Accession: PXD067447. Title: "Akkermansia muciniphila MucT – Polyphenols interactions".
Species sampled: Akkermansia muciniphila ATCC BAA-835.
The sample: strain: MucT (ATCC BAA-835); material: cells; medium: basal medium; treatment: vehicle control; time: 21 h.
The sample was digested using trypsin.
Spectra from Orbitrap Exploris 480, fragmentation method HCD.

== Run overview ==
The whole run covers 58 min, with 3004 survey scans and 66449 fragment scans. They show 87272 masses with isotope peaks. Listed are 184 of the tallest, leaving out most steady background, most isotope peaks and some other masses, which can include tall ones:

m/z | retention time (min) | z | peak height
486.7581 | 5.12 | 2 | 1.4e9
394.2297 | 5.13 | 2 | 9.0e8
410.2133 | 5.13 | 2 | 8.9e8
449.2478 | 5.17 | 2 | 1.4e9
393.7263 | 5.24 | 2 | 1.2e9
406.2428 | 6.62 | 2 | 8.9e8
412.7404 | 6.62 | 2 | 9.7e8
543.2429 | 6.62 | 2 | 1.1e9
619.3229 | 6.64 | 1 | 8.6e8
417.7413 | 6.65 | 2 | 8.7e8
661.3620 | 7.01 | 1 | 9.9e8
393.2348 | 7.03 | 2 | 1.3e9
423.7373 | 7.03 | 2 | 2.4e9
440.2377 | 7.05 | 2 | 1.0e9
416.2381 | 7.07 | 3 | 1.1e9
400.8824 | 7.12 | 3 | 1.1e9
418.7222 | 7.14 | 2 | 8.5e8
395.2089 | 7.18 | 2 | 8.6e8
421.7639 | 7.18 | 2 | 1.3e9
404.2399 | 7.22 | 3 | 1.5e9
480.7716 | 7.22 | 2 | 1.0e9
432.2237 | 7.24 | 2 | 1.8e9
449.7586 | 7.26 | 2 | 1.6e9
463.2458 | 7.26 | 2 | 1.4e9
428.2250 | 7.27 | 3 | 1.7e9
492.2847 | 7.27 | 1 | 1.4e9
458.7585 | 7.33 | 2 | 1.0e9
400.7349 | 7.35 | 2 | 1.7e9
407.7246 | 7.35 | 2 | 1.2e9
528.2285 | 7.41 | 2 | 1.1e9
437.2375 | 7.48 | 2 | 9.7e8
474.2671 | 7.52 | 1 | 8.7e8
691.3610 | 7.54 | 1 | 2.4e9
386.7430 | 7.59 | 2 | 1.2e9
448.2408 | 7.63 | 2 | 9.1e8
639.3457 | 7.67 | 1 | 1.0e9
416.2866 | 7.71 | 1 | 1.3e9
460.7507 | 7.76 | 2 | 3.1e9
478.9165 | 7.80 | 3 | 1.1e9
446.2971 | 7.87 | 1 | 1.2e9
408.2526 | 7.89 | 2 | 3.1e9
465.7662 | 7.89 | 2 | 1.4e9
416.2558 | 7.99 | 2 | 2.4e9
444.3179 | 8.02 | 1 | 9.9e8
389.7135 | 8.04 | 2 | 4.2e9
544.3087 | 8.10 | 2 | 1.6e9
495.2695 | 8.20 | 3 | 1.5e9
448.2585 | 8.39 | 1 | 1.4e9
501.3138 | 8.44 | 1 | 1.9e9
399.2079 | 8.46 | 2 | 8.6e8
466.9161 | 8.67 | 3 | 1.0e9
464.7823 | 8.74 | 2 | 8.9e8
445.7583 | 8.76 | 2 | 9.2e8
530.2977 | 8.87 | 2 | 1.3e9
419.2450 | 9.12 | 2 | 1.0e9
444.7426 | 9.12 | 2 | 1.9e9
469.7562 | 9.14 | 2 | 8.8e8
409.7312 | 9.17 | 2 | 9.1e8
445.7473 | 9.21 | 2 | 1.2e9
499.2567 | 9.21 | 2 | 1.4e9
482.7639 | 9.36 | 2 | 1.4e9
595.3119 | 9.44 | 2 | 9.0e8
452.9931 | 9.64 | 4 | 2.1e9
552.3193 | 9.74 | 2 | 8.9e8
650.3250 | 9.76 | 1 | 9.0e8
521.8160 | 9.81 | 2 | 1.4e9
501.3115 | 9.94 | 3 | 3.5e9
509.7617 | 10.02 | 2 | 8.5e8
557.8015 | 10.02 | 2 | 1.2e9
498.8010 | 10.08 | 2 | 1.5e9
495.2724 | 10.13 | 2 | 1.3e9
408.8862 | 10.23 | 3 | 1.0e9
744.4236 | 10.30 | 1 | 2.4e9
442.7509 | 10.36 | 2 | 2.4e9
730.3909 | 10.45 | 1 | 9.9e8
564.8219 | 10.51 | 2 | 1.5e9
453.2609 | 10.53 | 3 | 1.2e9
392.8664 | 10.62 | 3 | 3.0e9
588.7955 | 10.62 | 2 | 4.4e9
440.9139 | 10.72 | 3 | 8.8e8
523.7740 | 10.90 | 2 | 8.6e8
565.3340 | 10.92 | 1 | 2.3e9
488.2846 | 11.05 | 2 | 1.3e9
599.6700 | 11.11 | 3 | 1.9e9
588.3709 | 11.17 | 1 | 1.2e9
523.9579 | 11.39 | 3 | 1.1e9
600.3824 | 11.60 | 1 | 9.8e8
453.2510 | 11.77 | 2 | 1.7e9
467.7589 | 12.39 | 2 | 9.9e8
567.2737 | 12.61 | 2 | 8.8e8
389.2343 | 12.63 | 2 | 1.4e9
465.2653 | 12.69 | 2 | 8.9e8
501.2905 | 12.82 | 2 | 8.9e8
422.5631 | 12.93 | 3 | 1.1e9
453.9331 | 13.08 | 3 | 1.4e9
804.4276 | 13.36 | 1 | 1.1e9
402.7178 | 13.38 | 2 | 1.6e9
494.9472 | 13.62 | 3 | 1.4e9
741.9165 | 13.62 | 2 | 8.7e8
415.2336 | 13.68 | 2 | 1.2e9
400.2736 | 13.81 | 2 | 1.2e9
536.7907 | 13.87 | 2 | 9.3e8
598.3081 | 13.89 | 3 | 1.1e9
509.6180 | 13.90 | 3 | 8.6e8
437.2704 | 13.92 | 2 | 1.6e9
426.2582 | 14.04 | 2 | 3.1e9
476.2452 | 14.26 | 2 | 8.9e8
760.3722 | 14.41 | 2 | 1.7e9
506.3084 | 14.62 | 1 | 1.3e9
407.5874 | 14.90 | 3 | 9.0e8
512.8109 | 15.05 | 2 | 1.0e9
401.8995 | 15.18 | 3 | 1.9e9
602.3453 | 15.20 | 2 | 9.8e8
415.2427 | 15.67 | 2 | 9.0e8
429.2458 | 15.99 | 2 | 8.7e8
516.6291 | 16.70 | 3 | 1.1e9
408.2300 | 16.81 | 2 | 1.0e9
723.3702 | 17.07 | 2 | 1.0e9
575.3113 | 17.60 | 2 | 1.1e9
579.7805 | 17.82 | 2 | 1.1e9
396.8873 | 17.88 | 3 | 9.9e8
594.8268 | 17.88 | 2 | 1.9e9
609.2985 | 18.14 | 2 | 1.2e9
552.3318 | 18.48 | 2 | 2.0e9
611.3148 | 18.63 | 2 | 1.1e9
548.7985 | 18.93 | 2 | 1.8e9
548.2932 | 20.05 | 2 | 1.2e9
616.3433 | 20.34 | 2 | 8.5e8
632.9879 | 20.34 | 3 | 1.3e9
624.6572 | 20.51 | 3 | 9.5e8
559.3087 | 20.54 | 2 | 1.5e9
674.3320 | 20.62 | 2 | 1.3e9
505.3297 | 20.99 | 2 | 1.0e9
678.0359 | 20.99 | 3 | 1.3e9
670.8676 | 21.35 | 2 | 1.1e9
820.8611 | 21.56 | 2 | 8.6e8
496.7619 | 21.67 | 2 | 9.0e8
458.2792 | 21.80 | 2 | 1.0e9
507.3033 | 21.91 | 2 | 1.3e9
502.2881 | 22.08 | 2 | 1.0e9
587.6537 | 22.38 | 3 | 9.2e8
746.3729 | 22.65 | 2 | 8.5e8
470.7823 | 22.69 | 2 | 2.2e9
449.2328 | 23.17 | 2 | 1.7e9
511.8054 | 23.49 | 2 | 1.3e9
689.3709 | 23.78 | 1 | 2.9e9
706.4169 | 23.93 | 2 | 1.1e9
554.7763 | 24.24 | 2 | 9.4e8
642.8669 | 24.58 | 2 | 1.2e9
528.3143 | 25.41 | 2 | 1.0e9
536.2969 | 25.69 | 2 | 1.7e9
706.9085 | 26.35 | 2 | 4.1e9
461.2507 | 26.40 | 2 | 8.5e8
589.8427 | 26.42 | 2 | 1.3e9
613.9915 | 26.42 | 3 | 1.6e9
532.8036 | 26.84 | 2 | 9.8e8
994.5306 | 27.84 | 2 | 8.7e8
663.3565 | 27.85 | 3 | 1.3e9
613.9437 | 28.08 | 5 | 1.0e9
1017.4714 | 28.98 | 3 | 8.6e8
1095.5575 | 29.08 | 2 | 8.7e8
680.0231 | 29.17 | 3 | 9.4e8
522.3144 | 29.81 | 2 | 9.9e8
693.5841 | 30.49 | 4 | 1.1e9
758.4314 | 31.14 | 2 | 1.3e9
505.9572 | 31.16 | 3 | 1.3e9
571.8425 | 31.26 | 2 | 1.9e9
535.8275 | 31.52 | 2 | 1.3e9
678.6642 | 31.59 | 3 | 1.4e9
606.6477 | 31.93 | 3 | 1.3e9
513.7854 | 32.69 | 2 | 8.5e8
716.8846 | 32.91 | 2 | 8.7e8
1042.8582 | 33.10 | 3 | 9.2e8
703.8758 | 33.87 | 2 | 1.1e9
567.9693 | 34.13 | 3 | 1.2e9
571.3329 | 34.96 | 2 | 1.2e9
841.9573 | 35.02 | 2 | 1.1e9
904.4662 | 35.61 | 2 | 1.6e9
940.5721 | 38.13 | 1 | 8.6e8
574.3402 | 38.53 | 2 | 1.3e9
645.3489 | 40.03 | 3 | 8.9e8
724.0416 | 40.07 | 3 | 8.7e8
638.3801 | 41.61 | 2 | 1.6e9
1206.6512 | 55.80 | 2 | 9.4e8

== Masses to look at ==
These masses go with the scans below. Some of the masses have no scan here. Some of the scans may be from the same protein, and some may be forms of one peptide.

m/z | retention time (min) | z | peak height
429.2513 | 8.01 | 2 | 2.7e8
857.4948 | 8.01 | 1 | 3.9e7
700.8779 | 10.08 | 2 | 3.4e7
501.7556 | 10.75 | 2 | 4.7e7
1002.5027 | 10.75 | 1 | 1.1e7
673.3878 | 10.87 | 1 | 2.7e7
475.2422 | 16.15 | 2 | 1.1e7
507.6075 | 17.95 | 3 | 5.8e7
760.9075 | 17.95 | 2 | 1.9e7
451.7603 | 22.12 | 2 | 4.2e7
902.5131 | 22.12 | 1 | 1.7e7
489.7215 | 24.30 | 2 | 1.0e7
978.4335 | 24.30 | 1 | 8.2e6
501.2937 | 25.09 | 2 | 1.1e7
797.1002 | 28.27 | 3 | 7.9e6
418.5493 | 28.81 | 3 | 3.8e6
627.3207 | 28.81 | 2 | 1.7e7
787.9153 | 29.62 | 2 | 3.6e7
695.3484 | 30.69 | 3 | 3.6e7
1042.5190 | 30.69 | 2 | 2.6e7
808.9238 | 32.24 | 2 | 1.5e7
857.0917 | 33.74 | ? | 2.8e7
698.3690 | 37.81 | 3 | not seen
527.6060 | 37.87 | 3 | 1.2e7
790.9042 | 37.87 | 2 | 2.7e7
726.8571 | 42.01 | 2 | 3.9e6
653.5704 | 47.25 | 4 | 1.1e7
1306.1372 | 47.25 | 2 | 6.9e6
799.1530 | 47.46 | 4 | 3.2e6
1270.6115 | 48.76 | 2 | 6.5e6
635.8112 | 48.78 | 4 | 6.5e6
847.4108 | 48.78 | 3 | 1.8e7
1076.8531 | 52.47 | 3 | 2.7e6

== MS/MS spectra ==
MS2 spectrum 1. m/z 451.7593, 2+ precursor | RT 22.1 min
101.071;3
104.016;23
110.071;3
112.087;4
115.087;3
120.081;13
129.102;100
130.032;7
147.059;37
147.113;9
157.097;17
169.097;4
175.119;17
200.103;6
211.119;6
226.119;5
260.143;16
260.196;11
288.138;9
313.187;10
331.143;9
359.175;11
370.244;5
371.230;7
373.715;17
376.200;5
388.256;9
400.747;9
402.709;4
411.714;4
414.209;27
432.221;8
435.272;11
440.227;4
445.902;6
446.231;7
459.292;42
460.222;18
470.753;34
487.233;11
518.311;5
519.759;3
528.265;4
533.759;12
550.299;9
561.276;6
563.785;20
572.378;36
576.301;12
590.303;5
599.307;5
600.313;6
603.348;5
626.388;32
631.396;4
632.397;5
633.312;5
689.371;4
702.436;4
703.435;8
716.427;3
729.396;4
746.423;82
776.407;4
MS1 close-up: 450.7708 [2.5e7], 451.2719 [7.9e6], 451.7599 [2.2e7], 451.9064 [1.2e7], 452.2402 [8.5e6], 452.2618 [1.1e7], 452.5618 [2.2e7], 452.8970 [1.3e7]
Leading candidate: VGDPVFLR - very likely, 85%
Annotated peaks:
112.087	imm. R-NH3
120.081	imm. F
129.102	a2
157.097	b2
175.119	y1
373.715	y6²⁺
435.272	y3
631.396	y5
729.396	y6-NH3
746.423	y6

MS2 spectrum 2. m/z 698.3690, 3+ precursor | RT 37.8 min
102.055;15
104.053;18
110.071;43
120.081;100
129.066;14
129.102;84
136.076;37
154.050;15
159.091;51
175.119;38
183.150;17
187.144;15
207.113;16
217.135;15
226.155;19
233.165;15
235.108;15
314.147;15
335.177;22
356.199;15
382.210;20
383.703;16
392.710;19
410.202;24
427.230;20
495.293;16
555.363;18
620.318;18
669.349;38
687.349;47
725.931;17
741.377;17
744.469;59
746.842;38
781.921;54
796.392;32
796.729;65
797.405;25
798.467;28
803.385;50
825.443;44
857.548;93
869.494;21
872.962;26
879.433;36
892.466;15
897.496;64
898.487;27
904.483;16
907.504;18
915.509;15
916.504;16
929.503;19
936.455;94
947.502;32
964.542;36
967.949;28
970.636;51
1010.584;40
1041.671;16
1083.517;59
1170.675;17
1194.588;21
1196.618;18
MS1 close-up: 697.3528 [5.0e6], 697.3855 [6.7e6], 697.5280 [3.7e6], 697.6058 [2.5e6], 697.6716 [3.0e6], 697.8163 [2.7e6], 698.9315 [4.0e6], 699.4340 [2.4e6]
Leading candidate: RAGAPFSPLLFGGGQEYGLR - very likely, 90%
Annotated peaks:
102.055	imm. E
120.081	imm. F
136.076	imm. Y
175.119	y1
335.177	b7-H2O²⁺
356.199	b4
383.703	b8-H2O²⁺
392.710	b8²⁺
669.349	b7-H2O
687.349	b7
879.433	y8
897.496	b9
936.455	y9
1010.584	b10
1083.517	y10
1196.618	y11
Probably mixed in: LGANAILGVSLAVAK, charge 2, m/z 698.93; its peaks: b5 427.230, y9 857.548, y10 970.636, y11 1041.671

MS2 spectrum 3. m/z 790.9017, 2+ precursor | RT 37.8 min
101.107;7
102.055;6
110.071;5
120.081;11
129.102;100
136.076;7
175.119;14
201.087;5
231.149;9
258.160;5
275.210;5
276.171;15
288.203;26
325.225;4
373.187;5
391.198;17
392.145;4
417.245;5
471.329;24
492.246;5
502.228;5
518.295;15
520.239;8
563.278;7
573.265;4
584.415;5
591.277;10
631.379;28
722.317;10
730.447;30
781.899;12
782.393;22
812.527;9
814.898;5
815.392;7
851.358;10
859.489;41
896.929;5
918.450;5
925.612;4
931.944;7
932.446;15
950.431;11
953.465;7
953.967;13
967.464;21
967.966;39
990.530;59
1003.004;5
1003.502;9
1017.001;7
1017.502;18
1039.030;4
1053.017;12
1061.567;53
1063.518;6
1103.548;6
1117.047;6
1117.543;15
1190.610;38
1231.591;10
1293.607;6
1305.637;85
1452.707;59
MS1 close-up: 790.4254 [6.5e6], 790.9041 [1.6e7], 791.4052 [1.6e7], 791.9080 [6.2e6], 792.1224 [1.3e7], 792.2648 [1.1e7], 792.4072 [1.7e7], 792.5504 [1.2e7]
Leading candidate: KFDEAMEVLTELR - near certain, 99%
Annotated peaks:
101.107	a1
102.055	imm. E
120.081	imm. F
175.119	y1
201.087	int. EA
258.160	b2-H2O
276.171	b2
288.203	y2
373.187	b3-H2O
391.198	b3
392.145	int. FDE
417.245	y3
492.246	a4
502.228	b4-H2O
518.295	y4
520.239	b4
573.265	b5-H2O
591.277	b5
631.379	y5
722.317	b6
730.447	y6
781.899	prec-H2O²⁺
782.393	prec-NH3²⁺
851.358	b7
859.489	y7
950.431	b8
990.530	y8
1061.567	y9
1063.518	b9
1190.610	y10
1293.607	b11
1305.637	y11
1452.707	y12
Probably mixed in: YFRFSALSEAQGRDYAAVAELDIIPVKK, charge 4, m/z 790.17; its peaks: y2 275.210, y4 471.329, y5 584.415, y7 812.527, y8 925.612

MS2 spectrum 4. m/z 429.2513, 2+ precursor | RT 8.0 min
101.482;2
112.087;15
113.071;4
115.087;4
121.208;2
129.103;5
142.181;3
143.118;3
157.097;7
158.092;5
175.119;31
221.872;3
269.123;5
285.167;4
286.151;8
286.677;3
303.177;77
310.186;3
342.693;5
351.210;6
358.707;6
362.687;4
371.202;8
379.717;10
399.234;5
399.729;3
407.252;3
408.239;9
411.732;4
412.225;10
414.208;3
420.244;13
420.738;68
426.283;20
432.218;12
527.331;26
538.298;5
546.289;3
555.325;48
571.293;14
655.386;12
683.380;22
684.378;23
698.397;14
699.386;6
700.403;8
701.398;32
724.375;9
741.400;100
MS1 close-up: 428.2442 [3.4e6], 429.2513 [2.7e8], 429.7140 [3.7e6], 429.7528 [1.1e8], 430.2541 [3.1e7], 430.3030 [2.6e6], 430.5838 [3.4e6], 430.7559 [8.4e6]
Leading candidate: VGLREQR - near certain, 99%
Annotated peaks:
112.087	imm. R-NH3
129.103	a2
157.097	b2
158.092	y1-NH3
175.119	y1
285.167	y2-H2O
286.151	y2-NH3
303.177	y2
342.693	y5-NH3²⁺
351.210	y5²⁺
371.202	y6-NH3²⁺
379.717	y6²⁺
399.234	int. LRE
414.208	y3-H2O
420.244	prec-H2O²⁺
420.738	prec-NH3²⁺
426.283	b4
432.218	y3
527.331	a5
538.298	b5-NH3
555.325	b5
571.293	y4-NH3
655.386	a6
683.380	b6
684.378	y5-NH3
701.398	y5
741.400	y6-NH3

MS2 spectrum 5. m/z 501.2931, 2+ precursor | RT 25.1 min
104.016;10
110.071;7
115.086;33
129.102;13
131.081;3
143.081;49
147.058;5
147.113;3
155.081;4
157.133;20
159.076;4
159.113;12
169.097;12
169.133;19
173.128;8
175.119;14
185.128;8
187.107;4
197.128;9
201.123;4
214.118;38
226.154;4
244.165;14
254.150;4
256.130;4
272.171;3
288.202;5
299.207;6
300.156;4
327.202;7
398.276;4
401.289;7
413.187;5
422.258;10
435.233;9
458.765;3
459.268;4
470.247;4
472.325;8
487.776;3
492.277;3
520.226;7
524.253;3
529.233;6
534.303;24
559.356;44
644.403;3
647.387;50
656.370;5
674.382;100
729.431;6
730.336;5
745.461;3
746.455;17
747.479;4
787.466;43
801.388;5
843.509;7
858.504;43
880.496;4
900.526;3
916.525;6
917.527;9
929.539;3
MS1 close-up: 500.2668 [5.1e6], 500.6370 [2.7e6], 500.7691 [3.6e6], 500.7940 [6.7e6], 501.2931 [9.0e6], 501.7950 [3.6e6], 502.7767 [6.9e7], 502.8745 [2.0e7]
Leading candidate: TGPVLVYRP - near certain, 98%
Annotated peaks:
131.081	a2
159.076	b2
256.130	b3
272.171	y2
422.258	y7²⁺
435.233	y3
534.303	y4
647.387	y5
729.431	y6-NH3
746.455	y6
843.509	y7
900.526	y8
Probably mixed in: AAALDSALIR, charge 2, m/z 500.79; its peaks: b2 143.081, y1 175.119, b3 214.118, y2 288.202, b4 327.202, y3 401.289, y4 472.325, y5 559.356, y6 674.382, y7 787.466, y8 858.504, y9 929.539

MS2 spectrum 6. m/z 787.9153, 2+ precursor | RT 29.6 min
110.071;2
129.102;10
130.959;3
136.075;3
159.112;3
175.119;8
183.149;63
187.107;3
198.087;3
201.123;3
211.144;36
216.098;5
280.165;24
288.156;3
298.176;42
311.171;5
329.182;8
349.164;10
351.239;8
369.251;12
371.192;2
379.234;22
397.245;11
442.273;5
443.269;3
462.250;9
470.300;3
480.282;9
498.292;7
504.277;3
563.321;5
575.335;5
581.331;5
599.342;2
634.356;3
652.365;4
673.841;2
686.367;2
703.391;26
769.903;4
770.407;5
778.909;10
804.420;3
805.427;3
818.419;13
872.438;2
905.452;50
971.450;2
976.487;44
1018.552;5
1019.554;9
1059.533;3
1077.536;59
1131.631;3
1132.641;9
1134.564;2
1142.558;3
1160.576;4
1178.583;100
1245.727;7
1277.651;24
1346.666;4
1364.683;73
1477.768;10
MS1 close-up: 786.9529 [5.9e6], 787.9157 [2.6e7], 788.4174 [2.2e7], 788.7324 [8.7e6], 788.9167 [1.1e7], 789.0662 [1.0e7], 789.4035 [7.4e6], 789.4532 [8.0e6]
Leading candidate: VTPVLNSFLEPCGAK - toss-up, 60%
Annotated peaks:
129.102	y1-H2O
201.123	b2
280.165	b3-H2O
298.176	b3
369.251	a4
379.234	b4-H2O
397.245	b4
778.909	prec-H2O²⁺
1160.576	y11-H2O
1178.583	y11
1277.651	y12

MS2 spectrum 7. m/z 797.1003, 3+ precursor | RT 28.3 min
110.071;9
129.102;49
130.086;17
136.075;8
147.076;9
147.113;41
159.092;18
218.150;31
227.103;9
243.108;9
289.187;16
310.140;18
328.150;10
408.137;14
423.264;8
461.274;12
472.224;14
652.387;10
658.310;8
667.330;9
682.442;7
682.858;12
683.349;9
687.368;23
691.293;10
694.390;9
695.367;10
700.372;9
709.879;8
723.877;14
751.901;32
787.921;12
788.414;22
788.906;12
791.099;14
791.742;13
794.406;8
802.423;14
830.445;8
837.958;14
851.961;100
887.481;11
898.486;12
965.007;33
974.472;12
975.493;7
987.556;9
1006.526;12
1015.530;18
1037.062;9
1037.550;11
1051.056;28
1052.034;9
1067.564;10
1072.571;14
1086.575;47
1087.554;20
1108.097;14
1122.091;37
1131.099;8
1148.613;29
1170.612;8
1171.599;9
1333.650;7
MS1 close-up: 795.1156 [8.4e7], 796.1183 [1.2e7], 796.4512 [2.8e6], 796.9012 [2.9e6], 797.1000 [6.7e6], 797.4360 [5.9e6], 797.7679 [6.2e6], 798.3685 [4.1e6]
Leading candidate: VRAILEALSYRDDTVPETAAAK - near certain, 99%
Annotated peaks:
129.102	y1-H2O
130.086	y1-NH3
136.075	imm. Y
147.113	y1
218.150	y2
227.103	int. PE
289.187	y3
310.140	int. PET-H2O
328.150	int. PET
461.274	y5
687.368	y7
694.390	b12²⁺
751.901	b13²⁺
791.099	prec-H2O³⁺
802.423	b14²⁺
851.961	b15²⁺
887.481	y9
965.007	b17²⁺
975.493	y18²⁺
1006.526	b18-H2O²⁺
1015.530	b18²⁺
1051.056	b19²⁺
1067.564	y20²⁺
1086.575	b20²⁺
1122.091	b21²⁺

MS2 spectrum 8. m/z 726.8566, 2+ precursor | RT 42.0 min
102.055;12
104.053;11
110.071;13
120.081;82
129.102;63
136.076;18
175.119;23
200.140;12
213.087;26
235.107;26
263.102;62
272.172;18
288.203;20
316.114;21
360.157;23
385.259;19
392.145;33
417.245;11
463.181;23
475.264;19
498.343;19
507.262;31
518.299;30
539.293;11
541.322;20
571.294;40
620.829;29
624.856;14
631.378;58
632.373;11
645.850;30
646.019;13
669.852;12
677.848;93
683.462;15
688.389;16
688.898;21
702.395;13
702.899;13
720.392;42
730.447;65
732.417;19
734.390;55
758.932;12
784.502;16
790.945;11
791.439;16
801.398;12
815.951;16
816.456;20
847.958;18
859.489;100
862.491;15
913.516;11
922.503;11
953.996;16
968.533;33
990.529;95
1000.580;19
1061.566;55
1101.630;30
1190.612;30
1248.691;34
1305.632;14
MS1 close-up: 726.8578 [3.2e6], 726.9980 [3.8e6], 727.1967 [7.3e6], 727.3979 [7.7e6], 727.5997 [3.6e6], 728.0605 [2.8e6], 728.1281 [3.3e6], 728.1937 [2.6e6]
Against scan 3, the neutral mass is about 128.09 Da lighter. The peaks in common include that scan's y4, y5, y6, y7, y8, y9, y10 and y11. Shifted by that mass: scan 3's b3 to 263.102 (b2 here), b4 to 392.145 (b3 here), b5 to 463.181 (b4 here).
Leading candidate: FDEAMEVLTELR - near certain, 99%
Annotated peaks:
102.055	imm. E
104.053	imm. M
120.081	imm. F
175.119	y1
235.107	a2
263.102	b2
288.203	y2
316.114	int. DEA
360.157	int. MEV
392.145	b3
417.245	y3
463.181	b4
518.299	y4
631.378	y5
730.447	y6
859.489	y7
990.529	y8
1061.566	y9
1190.612	y10
1305.632	y11

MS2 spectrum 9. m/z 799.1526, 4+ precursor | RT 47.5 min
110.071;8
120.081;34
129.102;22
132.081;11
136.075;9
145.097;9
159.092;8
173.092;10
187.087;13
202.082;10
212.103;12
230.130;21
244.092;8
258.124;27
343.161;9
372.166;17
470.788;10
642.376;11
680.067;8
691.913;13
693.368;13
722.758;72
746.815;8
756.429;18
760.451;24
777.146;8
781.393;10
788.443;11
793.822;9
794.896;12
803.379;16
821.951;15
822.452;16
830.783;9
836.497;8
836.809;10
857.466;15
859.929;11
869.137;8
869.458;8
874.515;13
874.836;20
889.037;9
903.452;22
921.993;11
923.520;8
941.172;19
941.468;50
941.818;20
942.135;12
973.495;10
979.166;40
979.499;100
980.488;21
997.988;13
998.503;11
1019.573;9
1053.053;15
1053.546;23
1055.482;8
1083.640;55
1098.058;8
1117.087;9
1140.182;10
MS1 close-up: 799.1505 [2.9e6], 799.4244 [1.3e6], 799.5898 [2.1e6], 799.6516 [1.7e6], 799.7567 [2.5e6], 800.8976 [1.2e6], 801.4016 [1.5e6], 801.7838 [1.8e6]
Leading candidate: AWDLCDEKKFDEAMEVLTELRTAQVPR - very likely, 90%
Annotated peaks:
120.081	imm. F
159.092	imm. W
230.130	a2
258.124	b2
470.788	y8²⁺
642.376	y11²⁺
691.913	y12²⁺
756.429	y13²⁺
781.393	y26⁴⁺
794.896	prec-NH3⁴⁺
821.951	y14²⁺
822.452	y14²⁺ M+1
857.466	y15²⁺
903.452	y23³⁺
921.993	y16²⁺
979.499	y17²⁺
1117.087	y19²⁺

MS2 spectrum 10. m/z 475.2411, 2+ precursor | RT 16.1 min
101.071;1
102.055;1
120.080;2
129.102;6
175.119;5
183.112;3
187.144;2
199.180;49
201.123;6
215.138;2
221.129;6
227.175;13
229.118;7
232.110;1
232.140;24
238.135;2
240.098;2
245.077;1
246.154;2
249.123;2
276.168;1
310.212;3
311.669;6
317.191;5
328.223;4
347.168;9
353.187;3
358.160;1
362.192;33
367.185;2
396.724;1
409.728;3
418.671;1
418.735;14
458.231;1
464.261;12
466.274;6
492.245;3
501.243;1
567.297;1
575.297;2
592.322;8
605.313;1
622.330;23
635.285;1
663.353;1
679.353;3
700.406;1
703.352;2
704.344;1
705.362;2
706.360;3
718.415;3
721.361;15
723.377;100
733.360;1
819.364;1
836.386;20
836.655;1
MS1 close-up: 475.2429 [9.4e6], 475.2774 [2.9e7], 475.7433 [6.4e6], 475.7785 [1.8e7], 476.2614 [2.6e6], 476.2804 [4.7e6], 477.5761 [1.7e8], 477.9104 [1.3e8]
Leading candidate: LDADFAAAR - very likely, 95%
Annotated peaks:
120.080	imm. F
175.119	y1
201.123	a2
229.118	b2
246.154	y2
317.191	y3
703.352	y7-H2O
721.361	y7
819.364	y8-NH3
836.386	y8
Probably mixed in: LITFKDGR, charge 2, m/z 475.28; its peaks: b2 227.175, y2 232.140, b3 328.223, y3 347.168, y5 622.330, b6 718.415, y6 723.377

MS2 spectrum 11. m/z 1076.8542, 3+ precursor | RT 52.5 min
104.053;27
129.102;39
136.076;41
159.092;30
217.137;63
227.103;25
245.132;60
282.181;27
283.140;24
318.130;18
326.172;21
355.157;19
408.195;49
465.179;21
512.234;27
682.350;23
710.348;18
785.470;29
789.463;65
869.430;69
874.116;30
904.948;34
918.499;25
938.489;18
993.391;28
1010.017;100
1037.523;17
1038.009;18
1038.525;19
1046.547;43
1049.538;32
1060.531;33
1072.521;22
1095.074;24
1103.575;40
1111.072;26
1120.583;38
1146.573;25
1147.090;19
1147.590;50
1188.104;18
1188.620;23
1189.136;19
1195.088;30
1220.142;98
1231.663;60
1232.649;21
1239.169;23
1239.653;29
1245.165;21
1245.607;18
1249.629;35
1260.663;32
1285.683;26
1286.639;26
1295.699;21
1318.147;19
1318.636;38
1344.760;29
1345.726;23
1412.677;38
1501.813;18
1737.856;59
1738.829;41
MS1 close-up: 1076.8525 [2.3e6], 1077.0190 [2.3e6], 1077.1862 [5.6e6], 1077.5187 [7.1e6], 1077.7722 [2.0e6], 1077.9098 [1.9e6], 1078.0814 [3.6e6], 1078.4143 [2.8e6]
Leading candidate: MIYWDNNATTPLAPEVYEAMEPFLKER - near certain, 99%
Annotated peaks:
104.053	imm. M
136.076	imm. Y
159.092	imm. W
217.137	a2
227.103	int. PE
245.132	b2
282.181	int. PLA
326.172	int. PEV
408.195	b3
465.179	int. YWD
789.463	y6
869.430	y14²⁺
904.948	y15²⁺
918.499	y7
1010.017	y17²⁺
1049.538	y8
1060.531	y18²⁺
1103.575	y9-NH3
1111.072	y19²⁺
1120.583	y9
1146.573	y20²⁺
1195.088	y21-NH3²⁺
1249.629	y10
1318.147	y23²⁺
1412.677	y11
1737.856	y14

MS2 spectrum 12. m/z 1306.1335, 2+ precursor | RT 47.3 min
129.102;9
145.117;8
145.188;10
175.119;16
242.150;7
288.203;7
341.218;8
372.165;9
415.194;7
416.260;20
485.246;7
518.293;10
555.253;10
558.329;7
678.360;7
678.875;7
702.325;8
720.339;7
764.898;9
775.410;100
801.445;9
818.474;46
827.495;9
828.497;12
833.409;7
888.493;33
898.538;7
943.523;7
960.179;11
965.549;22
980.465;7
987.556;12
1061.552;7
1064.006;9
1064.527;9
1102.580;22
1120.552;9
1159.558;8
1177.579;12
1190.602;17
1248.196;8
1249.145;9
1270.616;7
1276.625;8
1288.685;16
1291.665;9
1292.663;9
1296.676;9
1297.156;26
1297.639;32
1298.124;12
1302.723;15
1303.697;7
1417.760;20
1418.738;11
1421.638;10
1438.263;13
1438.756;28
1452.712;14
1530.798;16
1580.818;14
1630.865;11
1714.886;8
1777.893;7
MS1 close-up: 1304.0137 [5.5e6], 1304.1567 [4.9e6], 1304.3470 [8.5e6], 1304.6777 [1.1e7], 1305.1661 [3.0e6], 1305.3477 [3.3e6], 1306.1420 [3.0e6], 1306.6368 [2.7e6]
Relative to scan 3, the neutral mass is about 1030.46 Da heavier. Recurring here: scan 3's y1, y2, y4, y9, y10 and y12. Shifted by that mass: scan 3's b3 to 1421.638 (b11 here).
Leading candidate: AWNLC[Propionamide]DEKKFDEAMEVLTELR - likely, 70%
Annotated peaks:
175.119	y1
288.203	y2
372.165	b3
485.246	b4
518.293	y4
702.325	b11-H2O²⁺
1061.552	y9
1064.006	y17²⁺
1120.552	y18²⁺
1159.558	b9
1177.579	y19²⁺
1190.602	y10
1270.616	y20²⁺
1297.639	prec-NH3²⁺
1421.638	b11
1452.712	y12
1580.818	y13

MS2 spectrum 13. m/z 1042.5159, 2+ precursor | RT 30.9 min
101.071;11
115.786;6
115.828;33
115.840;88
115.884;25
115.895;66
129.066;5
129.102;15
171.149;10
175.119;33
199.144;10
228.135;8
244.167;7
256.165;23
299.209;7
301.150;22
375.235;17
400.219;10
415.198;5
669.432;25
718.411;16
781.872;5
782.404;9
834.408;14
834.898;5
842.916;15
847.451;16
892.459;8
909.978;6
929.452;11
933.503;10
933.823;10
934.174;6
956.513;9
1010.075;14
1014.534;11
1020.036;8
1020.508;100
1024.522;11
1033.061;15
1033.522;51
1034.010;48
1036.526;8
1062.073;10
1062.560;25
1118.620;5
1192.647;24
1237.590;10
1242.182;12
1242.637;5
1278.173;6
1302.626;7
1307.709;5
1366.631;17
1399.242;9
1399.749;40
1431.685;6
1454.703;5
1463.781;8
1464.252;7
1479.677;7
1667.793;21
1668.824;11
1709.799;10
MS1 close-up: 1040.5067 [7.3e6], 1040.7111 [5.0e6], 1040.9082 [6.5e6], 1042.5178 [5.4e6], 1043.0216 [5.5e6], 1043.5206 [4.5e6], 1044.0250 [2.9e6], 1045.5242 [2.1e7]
Leading candidate: TAQVPREYYEELTETVR - near certain, 99%
Annotated peaks:
101.071	imm. Q
175.119	y1
301.150	b3
375.235	y3
400.219	b4
718.411	y6
781.872	b13-H2O²⁺
782.404	b7
834.408	y13-NH3²⁺
842.916	y13²⁺
847.451	y7
892.459	y14²⁺
1033.522	prec-H2O²⁺
1034.010	prec-NH3²⁺
1237.590	b10
1302.626	y10
1366.631	b11
1431.685	y11
1667.793	y13-NH3
1709.799	b14

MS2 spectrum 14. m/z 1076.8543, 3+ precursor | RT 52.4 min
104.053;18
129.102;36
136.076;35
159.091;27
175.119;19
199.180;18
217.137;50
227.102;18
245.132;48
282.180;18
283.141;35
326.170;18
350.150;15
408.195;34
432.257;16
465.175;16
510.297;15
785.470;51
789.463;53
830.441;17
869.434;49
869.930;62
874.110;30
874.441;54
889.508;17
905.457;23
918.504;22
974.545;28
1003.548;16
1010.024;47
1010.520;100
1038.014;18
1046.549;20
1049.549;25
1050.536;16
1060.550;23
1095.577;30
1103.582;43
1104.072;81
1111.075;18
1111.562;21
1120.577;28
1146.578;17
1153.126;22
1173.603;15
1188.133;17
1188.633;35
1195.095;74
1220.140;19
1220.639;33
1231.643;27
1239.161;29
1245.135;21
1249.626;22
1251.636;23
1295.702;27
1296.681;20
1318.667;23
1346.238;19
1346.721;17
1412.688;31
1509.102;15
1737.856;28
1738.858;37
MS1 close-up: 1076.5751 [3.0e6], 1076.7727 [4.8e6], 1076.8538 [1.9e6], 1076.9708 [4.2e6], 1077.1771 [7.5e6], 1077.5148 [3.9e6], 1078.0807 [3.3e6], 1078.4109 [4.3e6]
The same precursor as scan 11 and at about the same time. Shared peaks include scan 11's y10, y11, y14, y14²⁺, y17²⁺, y18²⁺, y19²⁺ and y20²⁺.
Leading candidate: MIYWDNNATTPLAPEVYEAMEPFLKER - near certain, 99%
Annotated peaks:
104.053	imm. M
136.076	imm. Y
159.091	imm. W
175.119	y1
217.137	a2
245.132	b2
282.180	int. PLA
326.170	int. PEV
408.195	b3
432.257	y3
465.175	int. YWD
789.463	y6
869.434	y14²⁺
869.930	y14²⁺ M+1
918.504	y7
1010.024	y17²⁺
1010.520	y17²⁺ M+1
1049.549	y8
1060.550	y18²⁺
1111.075	y19²⁺
1120.577	y9
1146.578	y20²⁺
1195.095	y21-NH3²⁺
1249.626	y10
1412.688	y11
1737.856	y14
1738.858	y14 M+1

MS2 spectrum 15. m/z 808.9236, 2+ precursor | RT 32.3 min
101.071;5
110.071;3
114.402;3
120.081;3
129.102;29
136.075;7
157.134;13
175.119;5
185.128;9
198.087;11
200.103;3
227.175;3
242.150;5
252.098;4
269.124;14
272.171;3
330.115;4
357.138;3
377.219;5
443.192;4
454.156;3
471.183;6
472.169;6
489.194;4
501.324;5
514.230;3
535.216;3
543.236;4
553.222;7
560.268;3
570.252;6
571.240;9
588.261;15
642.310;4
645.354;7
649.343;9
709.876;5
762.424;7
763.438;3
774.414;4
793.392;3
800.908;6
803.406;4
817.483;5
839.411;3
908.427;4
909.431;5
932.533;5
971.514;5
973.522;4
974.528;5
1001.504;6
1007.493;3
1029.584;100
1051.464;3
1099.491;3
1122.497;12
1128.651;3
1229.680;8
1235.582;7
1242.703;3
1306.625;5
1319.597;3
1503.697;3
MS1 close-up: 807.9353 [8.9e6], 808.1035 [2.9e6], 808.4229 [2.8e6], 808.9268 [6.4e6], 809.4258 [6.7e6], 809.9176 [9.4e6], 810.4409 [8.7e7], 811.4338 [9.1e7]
Leading candidate: SGTENVPGIIGFGAAAR - very likely, 90%
Annotated peaks:
120.081	imm. F
175.119	y1
200.103	int. GAA
227.175	int. II
357.138	b4-H2O
471.183	b5-H2O
472.169	b5-NH3
489.194	b5
560.268	a6
570.252	b6-H2O
571.240	b6-NH3
588.261	b6
649.343	y7
762.424	y8
932.533	y10
1029.584	y11
1128.651	y12
1242.703	y13

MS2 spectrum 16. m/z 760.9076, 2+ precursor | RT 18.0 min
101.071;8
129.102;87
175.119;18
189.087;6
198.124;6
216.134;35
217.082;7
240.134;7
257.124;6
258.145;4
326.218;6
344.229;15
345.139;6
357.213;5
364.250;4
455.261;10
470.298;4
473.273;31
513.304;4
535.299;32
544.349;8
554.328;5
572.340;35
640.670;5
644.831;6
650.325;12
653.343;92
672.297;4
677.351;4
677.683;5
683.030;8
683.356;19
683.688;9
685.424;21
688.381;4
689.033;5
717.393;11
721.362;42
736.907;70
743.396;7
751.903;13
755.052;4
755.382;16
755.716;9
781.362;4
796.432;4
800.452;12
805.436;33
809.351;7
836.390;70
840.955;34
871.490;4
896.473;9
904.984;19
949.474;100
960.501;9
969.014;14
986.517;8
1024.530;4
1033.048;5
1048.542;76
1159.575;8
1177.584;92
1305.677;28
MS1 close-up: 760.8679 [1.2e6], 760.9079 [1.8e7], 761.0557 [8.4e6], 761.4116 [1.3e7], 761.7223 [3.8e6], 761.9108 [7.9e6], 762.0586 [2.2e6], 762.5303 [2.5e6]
Compared with scan 10, the neutral mass is about 571.33 Da heavier. Recurring here: that scan's y1, y7 and y8. Moved by the same mass: that scan's b2 to 800.452 (b7 here).
Leading candidate: SKKEVLDADFAAAR - near certain, 99%
Annotated peaks:
175.119	y1
198.124	b2-H2O
216.134	b2
240.134	int. KE-H2O
258.145	int. KE
326.218	b3-H2O
344.229	b3
357.213	int. KEV
455.261	b4-H2O
470.298	int. KEVL
473.273	b4
535.299	y5
554.328	b5-H2O
572.340	b5
644.831	y12-NH3²⁺
650.325	y6
653.343	y12²⁺
685.424	b6
717.393	y13²⁺
721.362	y7
751.903	prec-H2O²⁺
800.452	b7
836.390	y8
871.490	b8
949.474	y9
986.517	b9
1048.542	y10
1159.575	y11-H2O
1177.584	y11
1305.677	y12

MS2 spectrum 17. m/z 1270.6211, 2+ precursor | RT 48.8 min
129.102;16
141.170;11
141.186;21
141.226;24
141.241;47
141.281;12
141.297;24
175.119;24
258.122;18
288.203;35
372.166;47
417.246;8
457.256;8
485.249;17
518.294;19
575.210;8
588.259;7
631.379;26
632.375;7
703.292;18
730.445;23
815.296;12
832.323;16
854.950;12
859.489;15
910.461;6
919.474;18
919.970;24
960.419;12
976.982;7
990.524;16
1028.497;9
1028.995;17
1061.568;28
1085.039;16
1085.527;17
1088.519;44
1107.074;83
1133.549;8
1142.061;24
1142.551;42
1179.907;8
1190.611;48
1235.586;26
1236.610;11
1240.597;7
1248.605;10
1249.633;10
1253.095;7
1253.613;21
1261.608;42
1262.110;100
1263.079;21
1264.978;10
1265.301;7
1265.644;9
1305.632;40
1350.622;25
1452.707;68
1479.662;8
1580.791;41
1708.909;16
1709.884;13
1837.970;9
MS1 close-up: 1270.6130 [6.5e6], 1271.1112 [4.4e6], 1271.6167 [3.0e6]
Compared with scan 3, this peptide measures about 959.44 Da heavier. Recurring here: scan 3's y5, y6, y7, y8, y9, y10, y11 and y12. Moved by the same mass: scan 3's b2 to 1235.586 (b10 here), b3 to 1350.622 (b11 here), b4 to 1479.662 (b12 here).
Leading candidate: AWNLCDEKKFDEAMEVLTELR - very likely, 90%
Annotated peaks:
175.119	y1
258.122	b2
288.203	y2
372.166	b3
417.246	y3
457.256	a4
485.249	b4
518.294	y4
588.259	b5
631.379	y5
703.292	b6
730.445	y6
815.296	b7-NH3
832.323	b7
854.950	y14²⁺
859.489	y7
910.461	y15-H2O²⁺
919.474	y15²⁺
919.970	y15²⁺ M+1
960.419	b8
976.982	y16²⁺
990.524	y8
1028.497	y17²⁺
1028.995	y17²⁺ M+1
1061.568	y9
1085.039	y18²⁺
1088.519	b9
1133.549	y19-NH3²⁺
1142.061	y19²⁺
1190.611	y10
1235.586	b10
1261.608	prec-H2O²⁺
1262.110	prec-NH3²⁺
1305.632	y11
1350.622	b11
1452.707	y12
1479.662	b12
1580.791	y13
1708.909	y14
1837.970	y15

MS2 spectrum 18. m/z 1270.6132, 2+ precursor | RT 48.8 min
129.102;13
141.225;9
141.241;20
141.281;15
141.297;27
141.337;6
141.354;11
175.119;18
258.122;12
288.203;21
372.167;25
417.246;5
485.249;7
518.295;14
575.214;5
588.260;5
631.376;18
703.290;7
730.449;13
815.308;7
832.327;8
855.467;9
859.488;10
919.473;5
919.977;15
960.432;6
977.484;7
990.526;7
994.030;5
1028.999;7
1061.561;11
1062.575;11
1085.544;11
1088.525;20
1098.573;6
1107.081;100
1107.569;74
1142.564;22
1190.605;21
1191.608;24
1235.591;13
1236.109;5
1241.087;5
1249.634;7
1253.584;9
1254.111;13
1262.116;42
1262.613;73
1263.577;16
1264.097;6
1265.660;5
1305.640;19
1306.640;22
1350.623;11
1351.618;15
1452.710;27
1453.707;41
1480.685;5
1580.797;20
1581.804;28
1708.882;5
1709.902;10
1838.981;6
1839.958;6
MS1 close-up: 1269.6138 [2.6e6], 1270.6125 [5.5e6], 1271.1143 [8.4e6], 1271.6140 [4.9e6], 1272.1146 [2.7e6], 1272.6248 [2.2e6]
The same precursor as scan 17 and at about the same time. Shared peaks include that scan's y8, y9, y10, y11, y12, y13, y14 and y15²⁺.
Leading candidate: AWNLCDEKKFDEAMEVLTELR - near certain, 99%
Annotated peaks:
175.119	y1
258.122	b2
288.203	y2
372.167	b3
417.246	y3
485.249	b4
518.295	y4
588.260	b5
631.376	y5
703.290	b6
730.449	y6
815.308	b7-NH3
832.327	b7
859.488	y7
919.473	y15²⁺
960.432	b8
990.526	y8
1061.561	y9
1088.525	b9
1190.605	y10
1191.608	y10 M+1
1235.591	b10
1262.116	prec-NH3²⁺
1262.613	prec-NH3²⁺ M+1
1305.640	y11
1306.640	y11 M+1
1350.623	b11
1351.618	b11 M+1
1452.710	y12
1453.707	y12 M+1
1580.797	y13
1581.804	y13 M+1
1708.882	y14

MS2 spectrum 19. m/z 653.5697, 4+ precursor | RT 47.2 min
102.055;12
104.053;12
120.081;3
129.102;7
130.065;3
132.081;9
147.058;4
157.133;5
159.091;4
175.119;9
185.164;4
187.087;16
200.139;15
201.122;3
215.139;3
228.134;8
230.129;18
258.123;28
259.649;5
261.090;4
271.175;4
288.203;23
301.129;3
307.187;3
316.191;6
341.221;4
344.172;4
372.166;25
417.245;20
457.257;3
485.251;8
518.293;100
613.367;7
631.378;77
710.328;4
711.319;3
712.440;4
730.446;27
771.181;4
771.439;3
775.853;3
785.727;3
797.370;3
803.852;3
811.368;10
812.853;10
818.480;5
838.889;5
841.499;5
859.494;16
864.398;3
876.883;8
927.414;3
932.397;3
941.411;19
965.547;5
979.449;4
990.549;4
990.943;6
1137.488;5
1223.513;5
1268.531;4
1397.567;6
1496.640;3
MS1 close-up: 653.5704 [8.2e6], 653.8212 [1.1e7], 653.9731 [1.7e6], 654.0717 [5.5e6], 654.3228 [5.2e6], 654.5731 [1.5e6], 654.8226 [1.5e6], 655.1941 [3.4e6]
Against scan 17, this peptide measures about 71.02 Da heavier. The peaks in common include scan 17's b4, y1, y2, y3, y4, y5, y6 and y7.
Leading candidate: AWNLC[Propionamide]DEKKFDEAMEVLTELR - likely, 65%
Annotated peaks:
102.055	imm. E
104.053	imm. M
120.081	imm. F
159.091	imm. W
175.119	y1
200.139	int. NL-CO
215.139	int. LT
228.134	int. NL
230.129	a2
258.123	b2
259.649	y4²⁺
261.090	int. ME
271.175	y2-NH3
288.203	y2
301.129	int. WN
307.187	y5-H2O²⁺
316.191	y5²⁺
344.172	a3
372.166	b3
417.245	y3
457.257	a4
485.251	b4
518.293	y4
613.367	y5-H2O
631.378	y5
712.440	y6-H2O
730.446	y6
775.853	b12²⁺
811.368	b13²⁺
859.494	y7
876.883	b14²⁺
932.397	b15-H2O²⁺
941.411	b15²⁺
990.943	b16²⁺

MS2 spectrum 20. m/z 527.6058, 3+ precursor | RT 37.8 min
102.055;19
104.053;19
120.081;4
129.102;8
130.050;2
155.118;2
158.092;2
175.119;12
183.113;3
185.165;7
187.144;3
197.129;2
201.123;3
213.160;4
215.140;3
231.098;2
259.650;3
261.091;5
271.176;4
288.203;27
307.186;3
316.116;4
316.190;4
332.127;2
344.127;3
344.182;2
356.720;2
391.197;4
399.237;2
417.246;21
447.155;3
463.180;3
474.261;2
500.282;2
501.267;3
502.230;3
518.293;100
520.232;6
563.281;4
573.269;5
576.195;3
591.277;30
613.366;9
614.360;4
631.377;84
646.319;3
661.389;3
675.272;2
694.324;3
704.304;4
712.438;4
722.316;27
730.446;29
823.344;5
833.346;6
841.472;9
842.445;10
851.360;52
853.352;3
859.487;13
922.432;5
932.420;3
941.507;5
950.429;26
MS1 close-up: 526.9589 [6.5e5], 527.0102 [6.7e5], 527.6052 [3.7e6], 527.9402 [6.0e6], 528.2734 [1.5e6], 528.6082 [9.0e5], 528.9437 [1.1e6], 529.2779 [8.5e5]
The same neutral mass as scan 3, at another charge and at about the same time. The peaks in common include that scan's b8, y1, y2, y3, y4, y5, y6 and y7.
Leading candidate: KFDEAMEVLTELR - near certain, 99%
Annotated peaks:
102.055	imm. E
104.053	imm. M
120.081	imm. F
158.092	y1-NH3
175.119	y1
185.165	int. VL-CO
187.144	int. LT-CO
197.129	int. LT-H2O
213.160	int. VL
215.140	int. LT
231.098	int. TE
259.650	y4²⁺
261.091	int. ME
271.176	y2-NH3
288.203	y2
307.186	y5-H2O²⁺
316.116	int. DEA
316.190	y5²⁺
332.127	int. EAM
344.182	int. LTE
356.720	y6-H2O²⁺
391.197	b3
399.237	y3-H2O
417.246	y3
447.155	int. DEAM
463.180	int. FDEA
500.282	y4-H2O
501.267	y4-NH3
502.230	b4-H2O
518.293	y4
563.281	a5
573.269	b5-H2O
591.277	b5
613.366	y5-H2O
631.377	y5
694.324	a6
704.304	b6-H2O
712.438	y6-H2O
722.316	b6
730.446	y6
833.346	b7-H2O
841.472	y7-H2O
851.360	b7
859.487	y7
922.432	a8
932.420	b8-H2O
950.429	b8

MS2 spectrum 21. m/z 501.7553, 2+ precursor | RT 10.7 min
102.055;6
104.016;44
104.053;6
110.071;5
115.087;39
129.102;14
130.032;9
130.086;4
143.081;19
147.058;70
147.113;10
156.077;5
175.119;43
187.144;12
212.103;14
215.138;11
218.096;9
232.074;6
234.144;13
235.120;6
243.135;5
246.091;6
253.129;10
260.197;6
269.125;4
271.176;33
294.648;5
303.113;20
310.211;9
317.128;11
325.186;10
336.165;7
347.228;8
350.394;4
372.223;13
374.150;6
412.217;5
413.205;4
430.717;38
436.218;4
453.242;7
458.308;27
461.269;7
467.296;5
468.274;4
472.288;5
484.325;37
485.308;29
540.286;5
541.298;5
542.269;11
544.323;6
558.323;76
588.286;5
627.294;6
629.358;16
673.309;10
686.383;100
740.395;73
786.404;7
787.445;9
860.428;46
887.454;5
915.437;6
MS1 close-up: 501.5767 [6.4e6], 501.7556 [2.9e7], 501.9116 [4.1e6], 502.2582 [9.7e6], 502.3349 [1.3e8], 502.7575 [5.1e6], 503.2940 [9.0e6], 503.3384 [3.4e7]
Leading candidate: AAC[Propionamide]GAPNLSK - very likely, 90%
Annotated peaks:
115.087	a2
129.102	y1-H2O
130.086	y1-NH3
143.081	b2
147.113	y1
234.144	y2
303.113	int. AC[Propionamide]G
317.128	b3
325.186	int. PNL
347.228	y3
374.150	b4
412.217	int. PNLS
430.717	y8²⁺
461.269	y4
541.298	y5-NH3
558.323	y5
629.358	y6
686.383	y7
860.428	y8

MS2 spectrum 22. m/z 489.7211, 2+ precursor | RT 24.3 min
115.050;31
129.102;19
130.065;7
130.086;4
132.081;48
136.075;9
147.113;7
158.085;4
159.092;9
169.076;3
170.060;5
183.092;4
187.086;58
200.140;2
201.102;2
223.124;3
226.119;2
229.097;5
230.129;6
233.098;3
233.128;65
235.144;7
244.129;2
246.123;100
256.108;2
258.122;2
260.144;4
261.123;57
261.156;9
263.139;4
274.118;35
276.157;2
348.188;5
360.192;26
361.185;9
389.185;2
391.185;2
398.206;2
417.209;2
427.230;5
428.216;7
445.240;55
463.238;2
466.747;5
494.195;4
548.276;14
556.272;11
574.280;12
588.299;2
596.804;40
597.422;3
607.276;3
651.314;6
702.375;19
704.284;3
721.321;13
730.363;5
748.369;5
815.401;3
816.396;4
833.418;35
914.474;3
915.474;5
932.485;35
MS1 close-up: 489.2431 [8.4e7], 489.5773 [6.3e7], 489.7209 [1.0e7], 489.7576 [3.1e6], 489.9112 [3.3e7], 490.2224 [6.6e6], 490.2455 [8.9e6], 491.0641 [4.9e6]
Leading candidate: AWNLCDEK - very likely, 90%
Annotated peaks:
129.102	y1-H2O
130.086	y1-NH3
147.113	y1
159.092	imm. W
230.129	a2
258.122	b2
276.157	y2
391.185	y3
494.195	y4
607.276	y5
704.284	y6-NH3
721.321	y6
Probably mixed in: SWPYVMKEPSNK, charge 3, m/z 489.24; its peaks: y2 261.156, b2 274.118, y3 348.188, y4 445.240, y7 833.418, y8 932.485

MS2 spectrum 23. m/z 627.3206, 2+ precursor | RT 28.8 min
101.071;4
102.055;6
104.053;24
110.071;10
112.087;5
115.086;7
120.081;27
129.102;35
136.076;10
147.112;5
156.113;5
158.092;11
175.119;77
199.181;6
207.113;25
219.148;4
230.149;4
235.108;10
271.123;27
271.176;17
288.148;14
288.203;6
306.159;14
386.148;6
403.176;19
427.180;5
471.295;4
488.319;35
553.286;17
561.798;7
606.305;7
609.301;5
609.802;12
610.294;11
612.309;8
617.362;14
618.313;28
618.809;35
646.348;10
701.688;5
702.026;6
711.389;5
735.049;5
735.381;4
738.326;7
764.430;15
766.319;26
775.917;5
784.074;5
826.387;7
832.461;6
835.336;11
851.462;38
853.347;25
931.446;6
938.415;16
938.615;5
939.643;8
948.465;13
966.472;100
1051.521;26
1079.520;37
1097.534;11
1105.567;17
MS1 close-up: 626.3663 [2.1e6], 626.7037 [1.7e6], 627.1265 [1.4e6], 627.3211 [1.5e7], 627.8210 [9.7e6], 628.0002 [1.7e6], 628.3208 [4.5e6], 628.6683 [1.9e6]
Leading candidate: MRDSFESLLR - near certain, 99%
Annotated peaks:
102.055	imm. E
104.053	imm. M
112.087	imm. R-NH3
120.081	imm. F
158.092	y1-NH3
175.119	y1
207.113	int. SF-CO
235.108	int. SF
271.123	b2-NH3
271.176	y2-NH3
288.148	b2
288.203	y2
386.148	b3-NH3
403.176	b3
427.180	b7²⁺
471.295	y4-NH3
488.319	y4
553.286	y9-NH3²⁺
561.798	y9²⁺
617.362	y5
618.313	prec-H2O²⁺
618.809	prec-NH3²⁺
738.326	a6
764.430	y6
766.319	b6
835.336	b7-H2O
851.462	y7
853.347	b7
1051.521	a9
1079.520	b9
1105.567	y9-NH3

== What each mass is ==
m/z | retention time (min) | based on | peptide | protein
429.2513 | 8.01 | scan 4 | VGLREQR | Uncharacterized protein (B2UL22)
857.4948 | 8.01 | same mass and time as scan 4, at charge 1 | VGLREQR | Uncharacterized protein (B2UL22)
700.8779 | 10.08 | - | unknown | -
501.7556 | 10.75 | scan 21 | AAC[Propionamide]GAPNLSK | Uncharacterized protein (B2UQT1)
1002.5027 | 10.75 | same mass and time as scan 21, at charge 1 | AAC[Propionamide]GAPNLSK | Uncharacterized protein (B2UQT1)
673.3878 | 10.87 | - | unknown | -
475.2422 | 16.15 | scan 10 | LDADFAAAR | Uncharacterized protein (B2UQT1)
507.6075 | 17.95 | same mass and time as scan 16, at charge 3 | SKKEVLDADFAAAR | Uncharacterized protein (B2UQT1)
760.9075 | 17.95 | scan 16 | SKKEVLDADFAAAR | Uncharacterized protein (B2UQT1)
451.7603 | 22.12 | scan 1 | VGDPVFLR | a variant or close relative of 2-dehydro-3-deoxyphosphooctonate aldolase (A0AAX0WL44)
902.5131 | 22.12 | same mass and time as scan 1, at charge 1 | VGDPVFLR | a variant or close relative of 2-dehydro-3-deoxyphosphooctonate aldolase (A0AAX0WL44)
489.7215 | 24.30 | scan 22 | AWNLCDEK | Uncharacterized protein (B2UL22)
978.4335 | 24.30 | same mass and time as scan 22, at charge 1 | AWNLCDEK | Uncharacterized protein (B2UL22)
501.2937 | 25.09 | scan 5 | TGPVLVYRP | cysteine desulfurase (B2UNT8)
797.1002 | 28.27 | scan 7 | VRAILEALSYRDDTVPETAAAK | Uncharacterized protein (B2UQT1)
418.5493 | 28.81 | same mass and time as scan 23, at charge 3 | MRDSFESLLR | cysteine desulfurase (B2UNT8)
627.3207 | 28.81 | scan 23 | MRDSFESLLR | cysteine desulfurase (B2UNT8)
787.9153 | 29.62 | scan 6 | VTPVLNSFLEPCGAK (uncertain) | 2-dehydro-3-deoxyphosphooctonate aldolase (A0AAX0WL44), if the peptide is right
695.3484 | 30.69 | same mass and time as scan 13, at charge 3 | TAQVPREYYEELTETVR | Uncharacterized protein (B2UL22)
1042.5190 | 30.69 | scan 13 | TAQVPREYYEELTETVR | Uncharacterized protein (B2UL22)
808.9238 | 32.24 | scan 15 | SGTENVPGIIGFGAAAR | cysteine desulfurase (B2UNT8)
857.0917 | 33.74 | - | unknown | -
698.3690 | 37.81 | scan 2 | RAGAPFSPLLFGGGQEYGLR | cysteine desulfurase (B2UNT8)
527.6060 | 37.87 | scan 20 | KFDEAMEVLTELR | Uncharacterized protein (B2UL22)
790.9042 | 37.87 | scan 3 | KFDEAMEVLTELR | Uncharacterized protein (B2UL22)
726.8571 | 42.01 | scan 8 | FDEAMEVLTELR | Uncharacterized protein (B2UL22)
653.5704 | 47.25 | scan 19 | AWNLC[Propionamide]DEKKFDEAMEVLTELR (uncertain) | Uncharacterized protein (B2UL22), if the peptide is right
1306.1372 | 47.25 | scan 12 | AWNLC[Propionamide]DEKKFDEAMEVLTELR (uncertain) | Uncharacterized protein (B2UL22), if the peptide is right
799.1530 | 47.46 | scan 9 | AWDLCDEKKFDEAMEVLTELRTAQVPR | Uncharacterized protein (B2UL22) (or a close relative)
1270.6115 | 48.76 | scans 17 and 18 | AWNLCDEKKFDEAMEVLTELR | Uncharacterized protein (B2UL22)
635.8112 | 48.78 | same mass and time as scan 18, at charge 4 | AWNLCDEKKFDEAMEVLTELR | Uncharacterized protein (B2UL22)
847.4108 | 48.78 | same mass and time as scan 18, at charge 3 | AWNLCDEKKFDEAMEVLTELR | Uncharacterized protein (B2UL22)
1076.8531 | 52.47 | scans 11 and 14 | MIYWDNNATTPLAPEVYEAMEPFLKER | cysteine desulfurase (B2UNT8)

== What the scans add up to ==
- Scans 2, 5, 11, 14, 15 and 23: 5 peptides of cysteine desulfurase (Amuc_0470, B2UNT8). These scans cover residues 1-27, 206-242, 258-267 and 376-384 of its 384 residues.
- Scans 3, 4, 8, 9, 13, 17, 18, 20 and 22: 7 peptides of Uncharacterized protein (Amuc_1473, B2UL22). These scans cover residues 329-373 of its 408 residues. 1 of the peptides could also come from a close relative. Scans 12 and 19 may belong here too.
- Scans 7, 10, 16 and 21: 4 peptides of Uncharacterized protein (Amuc_0987, B2UQT1). These scans cover residues 4-17 and 59-90 of its 90 residues.